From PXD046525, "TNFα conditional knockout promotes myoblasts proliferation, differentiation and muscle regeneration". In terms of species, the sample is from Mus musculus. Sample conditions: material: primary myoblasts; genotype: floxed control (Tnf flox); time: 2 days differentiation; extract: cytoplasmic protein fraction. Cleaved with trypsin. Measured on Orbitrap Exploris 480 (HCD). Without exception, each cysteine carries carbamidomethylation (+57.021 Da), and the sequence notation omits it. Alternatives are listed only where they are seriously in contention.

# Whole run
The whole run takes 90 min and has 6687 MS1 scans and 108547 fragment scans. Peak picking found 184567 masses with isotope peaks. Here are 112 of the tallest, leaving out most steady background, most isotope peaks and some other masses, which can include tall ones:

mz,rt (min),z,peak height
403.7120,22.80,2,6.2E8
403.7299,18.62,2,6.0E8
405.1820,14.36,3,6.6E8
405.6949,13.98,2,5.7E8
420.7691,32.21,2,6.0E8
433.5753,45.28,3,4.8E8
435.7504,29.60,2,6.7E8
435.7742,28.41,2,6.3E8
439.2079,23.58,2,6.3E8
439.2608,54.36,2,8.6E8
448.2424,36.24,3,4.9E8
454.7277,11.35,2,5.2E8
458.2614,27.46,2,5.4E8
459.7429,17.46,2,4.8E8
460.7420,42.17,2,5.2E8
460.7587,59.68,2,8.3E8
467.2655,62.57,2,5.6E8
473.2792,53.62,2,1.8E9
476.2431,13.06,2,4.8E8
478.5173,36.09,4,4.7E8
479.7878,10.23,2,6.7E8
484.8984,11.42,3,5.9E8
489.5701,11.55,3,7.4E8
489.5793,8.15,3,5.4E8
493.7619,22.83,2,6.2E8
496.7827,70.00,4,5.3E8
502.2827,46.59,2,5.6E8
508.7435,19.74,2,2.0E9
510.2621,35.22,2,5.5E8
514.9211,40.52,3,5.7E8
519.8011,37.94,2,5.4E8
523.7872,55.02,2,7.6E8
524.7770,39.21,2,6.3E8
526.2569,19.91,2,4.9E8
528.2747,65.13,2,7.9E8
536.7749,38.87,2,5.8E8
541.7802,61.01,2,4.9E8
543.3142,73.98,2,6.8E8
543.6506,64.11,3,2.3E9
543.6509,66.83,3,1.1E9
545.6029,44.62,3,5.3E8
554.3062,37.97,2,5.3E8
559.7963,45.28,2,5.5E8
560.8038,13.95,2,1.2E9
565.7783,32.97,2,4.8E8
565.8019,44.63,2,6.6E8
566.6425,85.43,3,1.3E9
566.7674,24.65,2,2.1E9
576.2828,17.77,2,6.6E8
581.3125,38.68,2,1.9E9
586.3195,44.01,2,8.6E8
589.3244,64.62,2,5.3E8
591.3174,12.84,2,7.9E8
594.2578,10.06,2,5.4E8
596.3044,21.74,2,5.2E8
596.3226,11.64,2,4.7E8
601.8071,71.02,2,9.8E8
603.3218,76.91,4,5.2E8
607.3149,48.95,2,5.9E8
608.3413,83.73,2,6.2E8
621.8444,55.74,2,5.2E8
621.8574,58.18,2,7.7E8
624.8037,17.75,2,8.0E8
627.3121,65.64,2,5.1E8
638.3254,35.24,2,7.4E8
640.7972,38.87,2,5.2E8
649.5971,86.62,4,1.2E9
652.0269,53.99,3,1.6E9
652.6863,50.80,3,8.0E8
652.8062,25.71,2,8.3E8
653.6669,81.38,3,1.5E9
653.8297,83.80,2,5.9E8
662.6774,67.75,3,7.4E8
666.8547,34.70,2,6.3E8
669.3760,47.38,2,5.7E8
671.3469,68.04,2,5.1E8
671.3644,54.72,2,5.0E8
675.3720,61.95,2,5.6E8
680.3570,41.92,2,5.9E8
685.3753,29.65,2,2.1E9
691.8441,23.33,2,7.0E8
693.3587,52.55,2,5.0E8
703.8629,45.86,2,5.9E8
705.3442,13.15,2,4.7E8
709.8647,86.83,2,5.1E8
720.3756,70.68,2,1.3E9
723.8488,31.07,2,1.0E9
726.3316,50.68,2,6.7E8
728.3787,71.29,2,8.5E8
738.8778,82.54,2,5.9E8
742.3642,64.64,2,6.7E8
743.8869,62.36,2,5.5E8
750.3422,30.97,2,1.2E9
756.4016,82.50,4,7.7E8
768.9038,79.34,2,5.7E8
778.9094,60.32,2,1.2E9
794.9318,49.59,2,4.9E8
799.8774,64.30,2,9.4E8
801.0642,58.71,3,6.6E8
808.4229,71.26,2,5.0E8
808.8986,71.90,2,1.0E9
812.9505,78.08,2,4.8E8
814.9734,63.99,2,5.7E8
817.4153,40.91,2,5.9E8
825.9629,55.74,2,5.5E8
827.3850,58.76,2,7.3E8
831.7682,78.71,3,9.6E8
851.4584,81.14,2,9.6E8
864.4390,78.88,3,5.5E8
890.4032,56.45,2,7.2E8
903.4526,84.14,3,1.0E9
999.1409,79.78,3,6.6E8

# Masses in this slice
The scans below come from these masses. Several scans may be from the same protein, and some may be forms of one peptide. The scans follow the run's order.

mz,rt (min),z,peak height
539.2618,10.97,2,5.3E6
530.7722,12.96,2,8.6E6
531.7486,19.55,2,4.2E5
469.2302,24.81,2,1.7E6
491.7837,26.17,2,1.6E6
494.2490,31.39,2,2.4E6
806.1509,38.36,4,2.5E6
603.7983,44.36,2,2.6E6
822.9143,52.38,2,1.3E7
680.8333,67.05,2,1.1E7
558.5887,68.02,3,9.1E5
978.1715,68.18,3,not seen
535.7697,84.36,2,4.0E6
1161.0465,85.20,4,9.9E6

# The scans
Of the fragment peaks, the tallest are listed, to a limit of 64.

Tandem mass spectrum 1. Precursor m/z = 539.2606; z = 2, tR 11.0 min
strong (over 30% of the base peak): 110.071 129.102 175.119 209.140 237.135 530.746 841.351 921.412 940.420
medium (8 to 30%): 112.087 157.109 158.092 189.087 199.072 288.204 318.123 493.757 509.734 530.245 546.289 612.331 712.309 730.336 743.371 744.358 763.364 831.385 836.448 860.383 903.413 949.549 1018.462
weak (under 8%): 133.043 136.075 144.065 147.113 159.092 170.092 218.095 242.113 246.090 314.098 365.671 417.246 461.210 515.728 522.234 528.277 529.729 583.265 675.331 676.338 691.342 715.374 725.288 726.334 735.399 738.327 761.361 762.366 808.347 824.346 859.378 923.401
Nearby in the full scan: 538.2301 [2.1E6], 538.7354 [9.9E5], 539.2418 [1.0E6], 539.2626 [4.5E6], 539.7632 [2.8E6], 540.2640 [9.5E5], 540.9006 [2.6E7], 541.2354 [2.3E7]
Sequence: RPVQMMCR (99%)
Assigned peaks: 530.75 is p-NH3++ | 175.12 is y1 | 921.41 is y7 | 237.14 is b2-NH3 | 157.11 is y1-H2O | 743.37 is b6 | 112.09 is imm(R-NH3) | 318.12 is y2-NH3 | 158.09 is y1-NH3 | 612.33 is b5 | 461.21 is y7++ | 133.04 is imm(C(cam)) | 715.37 is a6 | 725.29 is y5

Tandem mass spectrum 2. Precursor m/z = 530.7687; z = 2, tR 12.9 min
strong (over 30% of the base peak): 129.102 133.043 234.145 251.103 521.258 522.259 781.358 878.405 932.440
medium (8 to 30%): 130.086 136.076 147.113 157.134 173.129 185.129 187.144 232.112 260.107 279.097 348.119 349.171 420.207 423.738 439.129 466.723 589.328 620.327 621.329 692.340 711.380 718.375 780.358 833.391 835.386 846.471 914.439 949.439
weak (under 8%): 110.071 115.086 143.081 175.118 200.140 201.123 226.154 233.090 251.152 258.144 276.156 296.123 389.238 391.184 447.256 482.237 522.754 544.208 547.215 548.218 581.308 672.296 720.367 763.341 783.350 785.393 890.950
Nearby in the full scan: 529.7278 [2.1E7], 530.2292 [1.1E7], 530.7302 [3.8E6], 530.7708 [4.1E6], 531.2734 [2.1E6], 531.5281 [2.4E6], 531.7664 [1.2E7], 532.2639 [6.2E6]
Sequence: KPDMAEIEK (90%)
Assigned peaks: 522.26 is p-NH3++ | 129.10 is y1-H2O | 932.44 is y8 | 147.11 is y1 | 835.39 is y7 | 130.09 is y1-NH3 | 466.72 is y8++ | 589.33 is y5 | 914.44 is b8 | 785.39 is b7 | 672.30 is b6 | 276.16 is y2 | 720.37 is y6 | 544.21 is int(PDMAE) | 258.14 is y2-H2O | 226.15 is b2 | 389.24 is y3

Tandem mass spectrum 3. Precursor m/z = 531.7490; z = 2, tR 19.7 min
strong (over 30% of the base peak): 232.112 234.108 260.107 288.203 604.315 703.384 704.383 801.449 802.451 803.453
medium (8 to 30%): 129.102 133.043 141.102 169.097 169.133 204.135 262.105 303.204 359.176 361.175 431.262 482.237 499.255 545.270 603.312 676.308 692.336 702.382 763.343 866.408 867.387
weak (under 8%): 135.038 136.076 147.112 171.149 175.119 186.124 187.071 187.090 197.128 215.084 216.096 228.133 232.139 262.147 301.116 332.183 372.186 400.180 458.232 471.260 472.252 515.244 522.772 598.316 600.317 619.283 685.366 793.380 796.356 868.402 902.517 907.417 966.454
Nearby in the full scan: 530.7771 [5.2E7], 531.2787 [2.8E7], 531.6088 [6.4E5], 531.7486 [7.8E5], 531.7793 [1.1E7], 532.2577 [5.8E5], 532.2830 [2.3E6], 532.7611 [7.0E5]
Sequence: ADLSGMSPER (85%)
Assigned peaks: 763.34 is y7 | 676.31 is y6 | 175.12 is y1 | 187.07 is b2 | 619.28 is y5
Probably mixed in: CVVVGDGAVGK/2 at m/z 530.78, with 147.11 is y1 | 204.14 is y2 | 260.11 is b2 | 303.20 is y3 | 359.18 is b3 | 431.26 is y5 | 603.31 is y7 | 702.38 is y8 | 801.45 is y9

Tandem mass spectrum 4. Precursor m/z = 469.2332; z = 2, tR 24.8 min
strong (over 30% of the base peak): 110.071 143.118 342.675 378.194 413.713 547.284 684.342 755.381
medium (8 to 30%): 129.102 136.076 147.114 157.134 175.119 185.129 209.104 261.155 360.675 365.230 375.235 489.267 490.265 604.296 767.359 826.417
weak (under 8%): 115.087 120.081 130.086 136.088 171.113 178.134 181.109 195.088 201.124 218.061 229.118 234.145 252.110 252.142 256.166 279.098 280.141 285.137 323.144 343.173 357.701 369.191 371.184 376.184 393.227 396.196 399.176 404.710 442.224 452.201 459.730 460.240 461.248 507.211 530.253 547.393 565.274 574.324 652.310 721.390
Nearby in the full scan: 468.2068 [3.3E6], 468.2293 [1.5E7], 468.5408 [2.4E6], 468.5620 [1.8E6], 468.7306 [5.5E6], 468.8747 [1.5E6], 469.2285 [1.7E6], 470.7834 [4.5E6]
Sequence: GIYDIDNK (90%)
Assigned peaks: 143.12 is a2 | 767.36 is y6 | 136.08 is imm(Y) | 129.10 is y1-H2O | 604.30 is y5 | 489.27 is y4 | 147.11 is y1 | 261.16 is y2 | 171.11 is b2 | 376.18 is y3 | 130.09 is y1-NH3

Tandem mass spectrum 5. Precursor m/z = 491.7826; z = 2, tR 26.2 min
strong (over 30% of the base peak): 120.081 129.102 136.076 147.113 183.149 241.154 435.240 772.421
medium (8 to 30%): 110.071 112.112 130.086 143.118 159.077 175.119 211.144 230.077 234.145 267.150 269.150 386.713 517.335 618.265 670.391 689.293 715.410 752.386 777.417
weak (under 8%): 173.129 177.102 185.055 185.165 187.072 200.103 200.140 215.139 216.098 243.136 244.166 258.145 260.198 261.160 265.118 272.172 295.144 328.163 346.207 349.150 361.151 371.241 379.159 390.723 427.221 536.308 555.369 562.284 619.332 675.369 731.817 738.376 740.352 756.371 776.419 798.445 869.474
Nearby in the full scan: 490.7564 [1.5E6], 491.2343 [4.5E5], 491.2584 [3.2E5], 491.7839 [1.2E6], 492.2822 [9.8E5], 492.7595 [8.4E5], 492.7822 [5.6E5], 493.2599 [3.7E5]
Sequence: LPPLTDAQK (99%)
Assigned peaks: 772.42 is y7 | 435.24 is y8++ | 129.10 is y1-H2O | 183.15 is a2 | 147.11 is y1 | 130.09 is y1-NH3 | 211.14 is b2 | 386.71 is y7++ | 869.47 is y8 | 562.28 is y5 | 346.21 is y3 | 675.37 is y6 | 258.15 is y2-NH3 | 427.22 is int(PLTD)

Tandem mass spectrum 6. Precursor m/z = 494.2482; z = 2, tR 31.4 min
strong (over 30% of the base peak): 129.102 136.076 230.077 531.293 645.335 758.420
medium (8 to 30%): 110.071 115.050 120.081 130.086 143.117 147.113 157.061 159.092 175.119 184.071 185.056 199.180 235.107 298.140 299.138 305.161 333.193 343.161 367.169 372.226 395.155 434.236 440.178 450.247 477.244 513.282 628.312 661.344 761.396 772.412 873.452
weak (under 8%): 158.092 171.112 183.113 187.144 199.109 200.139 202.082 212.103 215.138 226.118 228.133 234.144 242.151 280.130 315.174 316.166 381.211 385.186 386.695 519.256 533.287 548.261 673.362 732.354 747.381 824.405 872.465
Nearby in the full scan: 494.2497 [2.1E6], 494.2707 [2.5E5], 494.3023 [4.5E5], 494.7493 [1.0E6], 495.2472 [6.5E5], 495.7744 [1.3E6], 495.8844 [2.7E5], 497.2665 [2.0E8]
Sequence: NN(deam)LNPTWK (70%); alternatively N(deam)NLNPTWK (25%)
These differ only in where the modification sits.
Assigned peaks (best match): 230.08 is b2 | 531.29 is y4 | 645.34 is y5 | 758.42 is y6 | 129.10 is y1-H2O | 333.19 is y2 | 147.11 is y1 | 873.45 is y7 | 130.09 is y1-NH3 | 513.28 is y4-H2O | 434.24 is y3 | 159.09 is imm(W) | 343.16 is b3 | 440.18 is b4-NH3 | 628.31 is y5-NH3 | 171.11 is int(PT-CO) | 200.14 is int(LN-CO) | 202.08 is a2 | 228.13 is int(LN) | 212.10 is int(NP) | 316.17 is y2-NH3 | 199.11 is int(PT) | 385.19 is int(PTW)

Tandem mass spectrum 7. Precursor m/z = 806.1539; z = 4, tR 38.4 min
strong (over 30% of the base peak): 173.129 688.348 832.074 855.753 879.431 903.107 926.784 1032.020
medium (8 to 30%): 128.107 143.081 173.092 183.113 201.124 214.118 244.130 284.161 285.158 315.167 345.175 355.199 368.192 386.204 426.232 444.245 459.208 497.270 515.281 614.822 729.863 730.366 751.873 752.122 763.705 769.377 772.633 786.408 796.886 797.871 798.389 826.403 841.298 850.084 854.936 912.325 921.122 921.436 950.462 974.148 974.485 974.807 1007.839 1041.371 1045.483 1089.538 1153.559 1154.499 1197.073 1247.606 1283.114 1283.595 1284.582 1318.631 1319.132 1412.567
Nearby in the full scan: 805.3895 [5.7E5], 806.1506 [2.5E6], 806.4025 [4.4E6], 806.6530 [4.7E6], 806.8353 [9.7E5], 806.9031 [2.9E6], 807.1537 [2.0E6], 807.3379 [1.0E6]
Sequence: VTTAAAAAATSQDPEQHLTELREPASGTNQR (99%)
Assigned peaks: 1032.02 is y18++ | 879.43 is y24+++ | 903.11 is y25+++ | 855.75 is y23+++ | 832.07 is y22+++ | 173.13 is a2 | 926.78 is y26+++ | 688.35 is y18+++ | 201.12 is b2 | 1089.54 is y19++ | 1197.07 is y21++ | 1247.61 is y22++ | 284.16 is b3-H2O | 798.39 is y21+++ | 950.46 is y27+++ | 614.82 is y11++ | 974.49 is y17-H2O++ | 1319.13 is y24++ 13C | 214.12 is int(AAA) | 285.16 is int(AAAA) | 244.13 is int(TAA) | 1283.11 is y23++ | 1153.56 is y20++ | 355.20 is b4-H2O | 854.94 is y15++ | 173.09 is int(TA) | 345.18 is int(TTAA) | 730.37 is y13++ 13C | 729.86 is y13++ | 315.17 is int(TAAA) | 515.28 is b6 | 444.25 is b5 | 1007.84 is y29+++ | 769.38 is y20+++ | 786.41 is y14++ | 1318.63 is y24++ | 497.27 is b6-H2O | 974.15 is y28+++ | 183.11 is b2-H2O | 143.08 is int(AA) | 426.23 is b5-H2O

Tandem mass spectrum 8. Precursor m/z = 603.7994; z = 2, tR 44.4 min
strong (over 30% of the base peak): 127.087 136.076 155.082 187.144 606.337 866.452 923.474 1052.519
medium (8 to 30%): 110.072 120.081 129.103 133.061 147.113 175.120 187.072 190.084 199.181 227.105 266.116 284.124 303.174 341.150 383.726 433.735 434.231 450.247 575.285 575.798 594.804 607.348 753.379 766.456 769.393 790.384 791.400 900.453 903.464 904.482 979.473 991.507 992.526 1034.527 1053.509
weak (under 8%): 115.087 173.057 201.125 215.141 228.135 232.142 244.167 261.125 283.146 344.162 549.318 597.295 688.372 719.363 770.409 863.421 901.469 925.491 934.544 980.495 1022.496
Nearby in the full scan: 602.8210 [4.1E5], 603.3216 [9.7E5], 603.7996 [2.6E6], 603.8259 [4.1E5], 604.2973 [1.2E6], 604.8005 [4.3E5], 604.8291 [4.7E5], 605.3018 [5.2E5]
Sequence: GPEGPYGVFAGR (99%)
Assigned peaks: 923.47 is y9 | 866.45 is y8 | 155.08 is b2 | 127.09 is a2 | 136.08 is imm(Y) | 606.34 is y6 | 1052.52 is y10 | 284.12 is b3 | 450.25 is y4 | 769.39 is y7 | 120.08 is imm(F) | 575.29 is y11++ | 187.07 is int(EG) | 303.17 is y3 | 433.74 is y8++ | 594.80 is p-H2O++ | 341.15 is b4 | 227.11 is int(PE) | 175.12 is y1 | 266.12 is b3-H2O | 232.14 is y2 | 549.32 is y5 | 261.13 is int(PY)

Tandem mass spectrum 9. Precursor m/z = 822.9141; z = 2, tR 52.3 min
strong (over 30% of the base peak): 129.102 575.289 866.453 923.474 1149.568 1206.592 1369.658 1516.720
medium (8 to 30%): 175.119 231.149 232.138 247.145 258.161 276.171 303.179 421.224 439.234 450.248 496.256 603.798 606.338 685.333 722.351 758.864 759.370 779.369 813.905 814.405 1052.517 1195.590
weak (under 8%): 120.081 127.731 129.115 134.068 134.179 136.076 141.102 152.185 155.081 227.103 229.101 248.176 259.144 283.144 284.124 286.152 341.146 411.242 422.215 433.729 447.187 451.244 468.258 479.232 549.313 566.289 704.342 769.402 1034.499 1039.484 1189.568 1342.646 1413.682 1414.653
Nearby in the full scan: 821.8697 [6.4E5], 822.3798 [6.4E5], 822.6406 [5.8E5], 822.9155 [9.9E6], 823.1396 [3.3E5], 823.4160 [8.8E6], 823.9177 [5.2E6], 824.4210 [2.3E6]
Relative to scan 8, the neutral mass is about 438.23 Da heavier. Recurring here: that scan's y5, y6, y7, y8, y8++, y9, y10 and y11++. Shifted by that mass: scan 8's b3 to 722.35 (b6 here), b4 to 779.37 (b7 here).
Sequence: KFYGPEGPYGVFAGR (99%)
Assigned peaks: 1206.59 is y12 | 1369.66 is y13 | 1149.57 is y11 | 923.47 is y9 | 866.45 is y8 | 1516.72 is y14 | 575.29 is y11++ | 814.41 is p-NH3++ | 439.23 is b3 | 685.33 is y13++ | 276.17 is b2 | 603.80 is y12++ | 496.26 is b4 | 421.22 is b3-H2O | 247.15 is int(VF) | 450.25 is y4 | 722.35 is b6 | 606.34 is y6 | 813.91 is p-H2O++ | 1052.52 is y10 | 1195.59 is b11 | 175.12 is y1 | 303.18 is y3 | 759.37 is y14++ 13C | 258.16 is b2-H2O | 758.86 is y14++ | 779.37 is b7 | 232.14 is y2 | 136.08 is imm(Y) | 120.08 is imm(F) | 284.12 is int(GPE) | 447.19 is int(YGPE) | 227.10 is int(PE) | 468.26 is a4 | 259.14 is b2-NH3 | 549.31 is y5 | 1342.65 is b12 | 704.34 is b6-H2O | 1039.48 is b9 | 155.08 is int(GP) | 769.40 is y7 | 1189.57 is y12-NH3 | 411.24 is a3 | 1413.68 is b13 | 433.73 is y8++ | 479.23 is b4-NH3 | 248.18 is a2 | 1034.50 is y10-H2O | 286.15 is y3-NH3 | 566.29 is y11-H2O++ | 341.15 is int(GPEG) | 129.12 is imm(R)

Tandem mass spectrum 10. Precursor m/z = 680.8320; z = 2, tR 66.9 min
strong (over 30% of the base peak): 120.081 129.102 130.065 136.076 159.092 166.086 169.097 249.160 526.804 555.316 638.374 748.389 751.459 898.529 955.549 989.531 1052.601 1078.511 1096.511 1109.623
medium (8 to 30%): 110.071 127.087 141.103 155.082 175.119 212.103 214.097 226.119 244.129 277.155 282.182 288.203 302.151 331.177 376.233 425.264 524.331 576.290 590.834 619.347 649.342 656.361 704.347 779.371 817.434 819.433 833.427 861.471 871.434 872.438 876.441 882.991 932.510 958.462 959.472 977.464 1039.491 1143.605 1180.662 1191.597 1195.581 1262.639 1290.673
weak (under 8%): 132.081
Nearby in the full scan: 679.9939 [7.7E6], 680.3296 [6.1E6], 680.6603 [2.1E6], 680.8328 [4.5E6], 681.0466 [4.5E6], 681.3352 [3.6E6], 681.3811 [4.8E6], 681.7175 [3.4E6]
Compared with scan 9, the neutral mass is about 284.16 Da lighter. Shared peaks include that scan's b7, b9 and b11. Moved by the same mass: that scan's y4 to 166.09 (y1 here).
Sequence: KFYGPEGPYGVF (85%)
Assigned peaks: 120.08 is imm(F) | 1096.51 is b10 | 136.08 is imm(Y) | 166.09 is y1 | 1195.58 is b11 | 779.37 is b7 | 704.35 is b6-H2O | 1039.49 is b9

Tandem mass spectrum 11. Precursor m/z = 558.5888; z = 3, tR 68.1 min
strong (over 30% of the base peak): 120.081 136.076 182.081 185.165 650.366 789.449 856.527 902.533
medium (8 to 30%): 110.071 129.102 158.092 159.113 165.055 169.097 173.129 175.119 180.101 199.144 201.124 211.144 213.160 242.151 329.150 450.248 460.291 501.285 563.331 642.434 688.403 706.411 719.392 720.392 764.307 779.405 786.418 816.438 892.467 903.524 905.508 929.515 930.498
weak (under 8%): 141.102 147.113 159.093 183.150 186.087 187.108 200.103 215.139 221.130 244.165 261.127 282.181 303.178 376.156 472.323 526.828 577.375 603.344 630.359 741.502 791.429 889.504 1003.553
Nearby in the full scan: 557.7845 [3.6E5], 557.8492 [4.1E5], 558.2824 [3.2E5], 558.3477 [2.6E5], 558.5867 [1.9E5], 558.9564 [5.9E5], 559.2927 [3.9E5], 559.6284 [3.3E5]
Sequence: LQEDYDMESLFQR (99%)
Assigned peaks: 120.08 is imm(F) | 136.08 is imm(Y) | 650.37 is y5 | 450.25 is y3 | 175.12 is y1 | 158.09 is y1-NH3 | 242.15 is b2 | 563.33 is y4 | 764.31 is b6 | 779.41 is y6 | 303.18 is y2
Probably mixed in: VLITTDLLAR/2 at m/z 557.85, with 213.16 is b2 | 472.32 is y4 | 688.40 is y6 | 789.45 is y7 | 902.53 is y8

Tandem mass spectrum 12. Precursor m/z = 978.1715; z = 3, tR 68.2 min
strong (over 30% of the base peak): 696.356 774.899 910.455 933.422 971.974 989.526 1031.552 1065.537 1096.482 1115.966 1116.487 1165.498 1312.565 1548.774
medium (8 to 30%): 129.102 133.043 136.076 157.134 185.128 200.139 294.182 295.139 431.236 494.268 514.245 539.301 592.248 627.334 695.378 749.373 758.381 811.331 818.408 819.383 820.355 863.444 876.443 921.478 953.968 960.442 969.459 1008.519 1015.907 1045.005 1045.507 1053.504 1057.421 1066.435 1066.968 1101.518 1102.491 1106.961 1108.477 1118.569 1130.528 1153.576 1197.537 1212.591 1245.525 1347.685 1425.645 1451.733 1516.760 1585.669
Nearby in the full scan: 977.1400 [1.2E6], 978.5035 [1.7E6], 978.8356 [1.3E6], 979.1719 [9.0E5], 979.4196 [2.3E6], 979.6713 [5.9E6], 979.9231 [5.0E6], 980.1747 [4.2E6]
Sequence: ALEEALSIQASPSSPPAAFGSPEGVGGHLR (90%)
Assigned peaks: 774.90 is y16++ | 1548.77 is y16 | 910.46 is y19++ | 696.36 is b7-H2O | 1065.54 is y11 | 953.97 is y20++ | 1045.51 is y22-NH3++ 13C | 1153.58 is y24++ | 921.48 is y9 | 1451.73 is y15 | 185.13 is b2 | 514.25 is b5 | 818.41 is y17++ | 627.33 is b6 | 1053.50 is y22++ | 1008.52 is y10 | 695.38 is y7 | 1045.01 is y22-NH3++ | 539.30 is y5 | 1212.59 is y12 | 157.13 is a2

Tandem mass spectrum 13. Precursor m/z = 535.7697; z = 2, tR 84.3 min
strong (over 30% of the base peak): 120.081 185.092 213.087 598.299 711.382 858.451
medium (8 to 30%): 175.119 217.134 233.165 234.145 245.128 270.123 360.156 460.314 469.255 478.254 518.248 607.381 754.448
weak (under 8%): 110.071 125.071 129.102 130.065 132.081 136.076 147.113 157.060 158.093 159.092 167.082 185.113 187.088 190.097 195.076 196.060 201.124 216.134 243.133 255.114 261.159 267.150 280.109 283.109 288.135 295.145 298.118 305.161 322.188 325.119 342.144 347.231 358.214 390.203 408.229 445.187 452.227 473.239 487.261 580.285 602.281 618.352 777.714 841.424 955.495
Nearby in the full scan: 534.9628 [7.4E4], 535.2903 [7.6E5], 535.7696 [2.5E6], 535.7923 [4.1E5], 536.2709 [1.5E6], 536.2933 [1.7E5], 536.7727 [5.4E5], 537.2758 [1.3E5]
Sequence: DPFLEFFR (99%)
Assigned peaks: 120.08 is imm(F) | 711.38 is y5 | 858.45 is y6 | 598.30 is y4 | 185.09 is a2 | 213.09 is b2 | 360.16 is b3 | 469.26 is y3 | 478.25 is y7++ | 233.17 is int(FL-CO) | 217.13 is int(PF-CO) | 175.12 is y1 | 245.13 is int(PF) | 322.19 is y2 | 473.24 is b4 | 580.29 is y4-H2O | 261.16 is int(FL) | 295.15 is int(FF) | 342.14 is b3-H2O | 305.16 is y2-NH3 | 267.15 is int(FF-CO) | 195.08 is b2-H2O | 390.20 is int(FLE) | 452.23 is y3-NH3 | 602.28 is b5 | 243.13 is int(LE) | 158.09 is y1-NH3 | 955.50 is y7 | 358.21 is int(PFL) | 841.42 is y6-NH3

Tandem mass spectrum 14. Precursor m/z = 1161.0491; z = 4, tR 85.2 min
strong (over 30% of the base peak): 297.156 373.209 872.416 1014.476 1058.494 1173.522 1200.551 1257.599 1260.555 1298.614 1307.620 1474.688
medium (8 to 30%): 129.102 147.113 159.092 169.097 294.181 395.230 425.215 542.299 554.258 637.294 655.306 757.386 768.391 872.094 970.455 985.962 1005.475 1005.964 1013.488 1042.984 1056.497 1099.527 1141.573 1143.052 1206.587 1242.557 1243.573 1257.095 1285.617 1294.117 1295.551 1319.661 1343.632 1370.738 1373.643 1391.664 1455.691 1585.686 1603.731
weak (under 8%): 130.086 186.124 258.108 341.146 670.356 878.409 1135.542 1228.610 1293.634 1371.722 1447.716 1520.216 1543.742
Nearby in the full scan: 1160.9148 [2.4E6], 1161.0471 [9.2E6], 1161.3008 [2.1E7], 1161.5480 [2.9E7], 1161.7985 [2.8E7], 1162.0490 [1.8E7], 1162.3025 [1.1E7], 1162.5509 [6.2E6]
Sequence: GLATFCLDKEALKDEYDDLSDLTPAQQETLSDWDSQFTFK (99%)
Assigned peaks: 1260.56 is y10 | 1307.62 is b23++ | 872.42 is y7 | 1014.48 is y17++ | 1257.60 is b22++ 13C | 1173.52 is y9 | 1200.55 is b21++ | 1058.49 is y8 | 297.16 is int(PAQ) | 1298.61 is b23-H2O++ | 1474.69 is y12 | 1373.64 is y11 | 757.39 is y6 | 395.23 is y3 | 542.30 is y4 | 1319.66 is b12 | 554.26 is int(PAQQE) | 1257.10 is b22++ | 425.22 is int(PAQQ) | 294.18 is y2 | 147.11 is y1 | 1005.96 is y17-NH3++ | 1603.73 is y13 | 1042.98 is b18++ | 1455.69 is b26++ | 655.31 is int(PAQQET) | 1391.66 is b25++ | 1099.53 is b19++ | 1206.59 is b11 | 1013.49 is b27+++ | 1005.48 is y17-H2O++ | 129.10 is y1-H2O | 1242.56 is y10-H2O | 1056.50 is b28+++ | 169.10 is int(PA) | 159.09 is imm(W) | 1135.54 is b10 | 130.09 is y1-NH3 | 670.36 is y5 | 878.41 is b8 | 258.11 is int(QE)

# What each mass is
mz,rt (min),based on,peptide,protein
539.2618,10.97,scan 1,RPVQMMCR,Serpinb9
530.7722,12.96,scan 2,KPDMAEIEK,Tmsb4x
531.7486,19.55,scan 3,ADLSGMSPER,Serpinb9
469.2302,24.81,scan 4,GIYDIDNK,Cpne1 (or a close relative)
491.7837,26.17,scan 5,LPPLTDAQK,Cops7a
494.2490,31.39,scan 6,NN(deam)LNPTWK (site uncertain),Cpne1
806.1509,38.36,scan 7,VTTAAAAAATSQDPEQHLTELREPASGTNQR,Cops7a
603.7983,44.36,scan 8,GPEGPYGVFAGR,Pgrmc1
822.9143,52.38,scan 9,KFYGPEGPYGVFAGR,Pgrmc1
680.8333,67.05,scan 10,KFYGPEGPYGVF,Pgrmc1
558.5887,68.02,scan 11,LQEDYDMESLFQR,Serpinb9
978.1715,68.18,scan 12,ALEEALSIQASPSSPPAAFGSPEGVGGHLR,Tnip1
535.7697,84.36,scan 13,DPFLEFFR,Cpne1
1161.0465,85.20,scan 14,GLATFCLDKEALKDEYDDLSDLTPAQQETLSDWDSQFTFK,Pgrmc1

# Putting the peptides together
- Scans 1, 3 and 11: 3 peptides of Leukocyte elastase inhibitor (Serpinb9, O08797). These scans cover residues 193-200, 274-286 and 298-307 of its 374 residues.
- Scans 4, 6 and 13: 3 peptides of Copine-1 (Cpne1, Q8C166). These scans cover residues 76-83, 158-165 and 182-189 of its 536 residues. 1 of the peptides could also come from a close relative.
- Scans 5 and 7: 2 peptides of COP9 signalosome complex subunit 7a (Cops7a, Q9CZ04). These scans cover residues 85-93 and 222-252 of its 275 residues.
- Scans 8, 9, 10 and 14: 4 peptides of Membrane-associated progesterone receptor component 1 (Pgrmc1, O55022). These scans cover residues 105-119 and 124-163 of its 195 residues.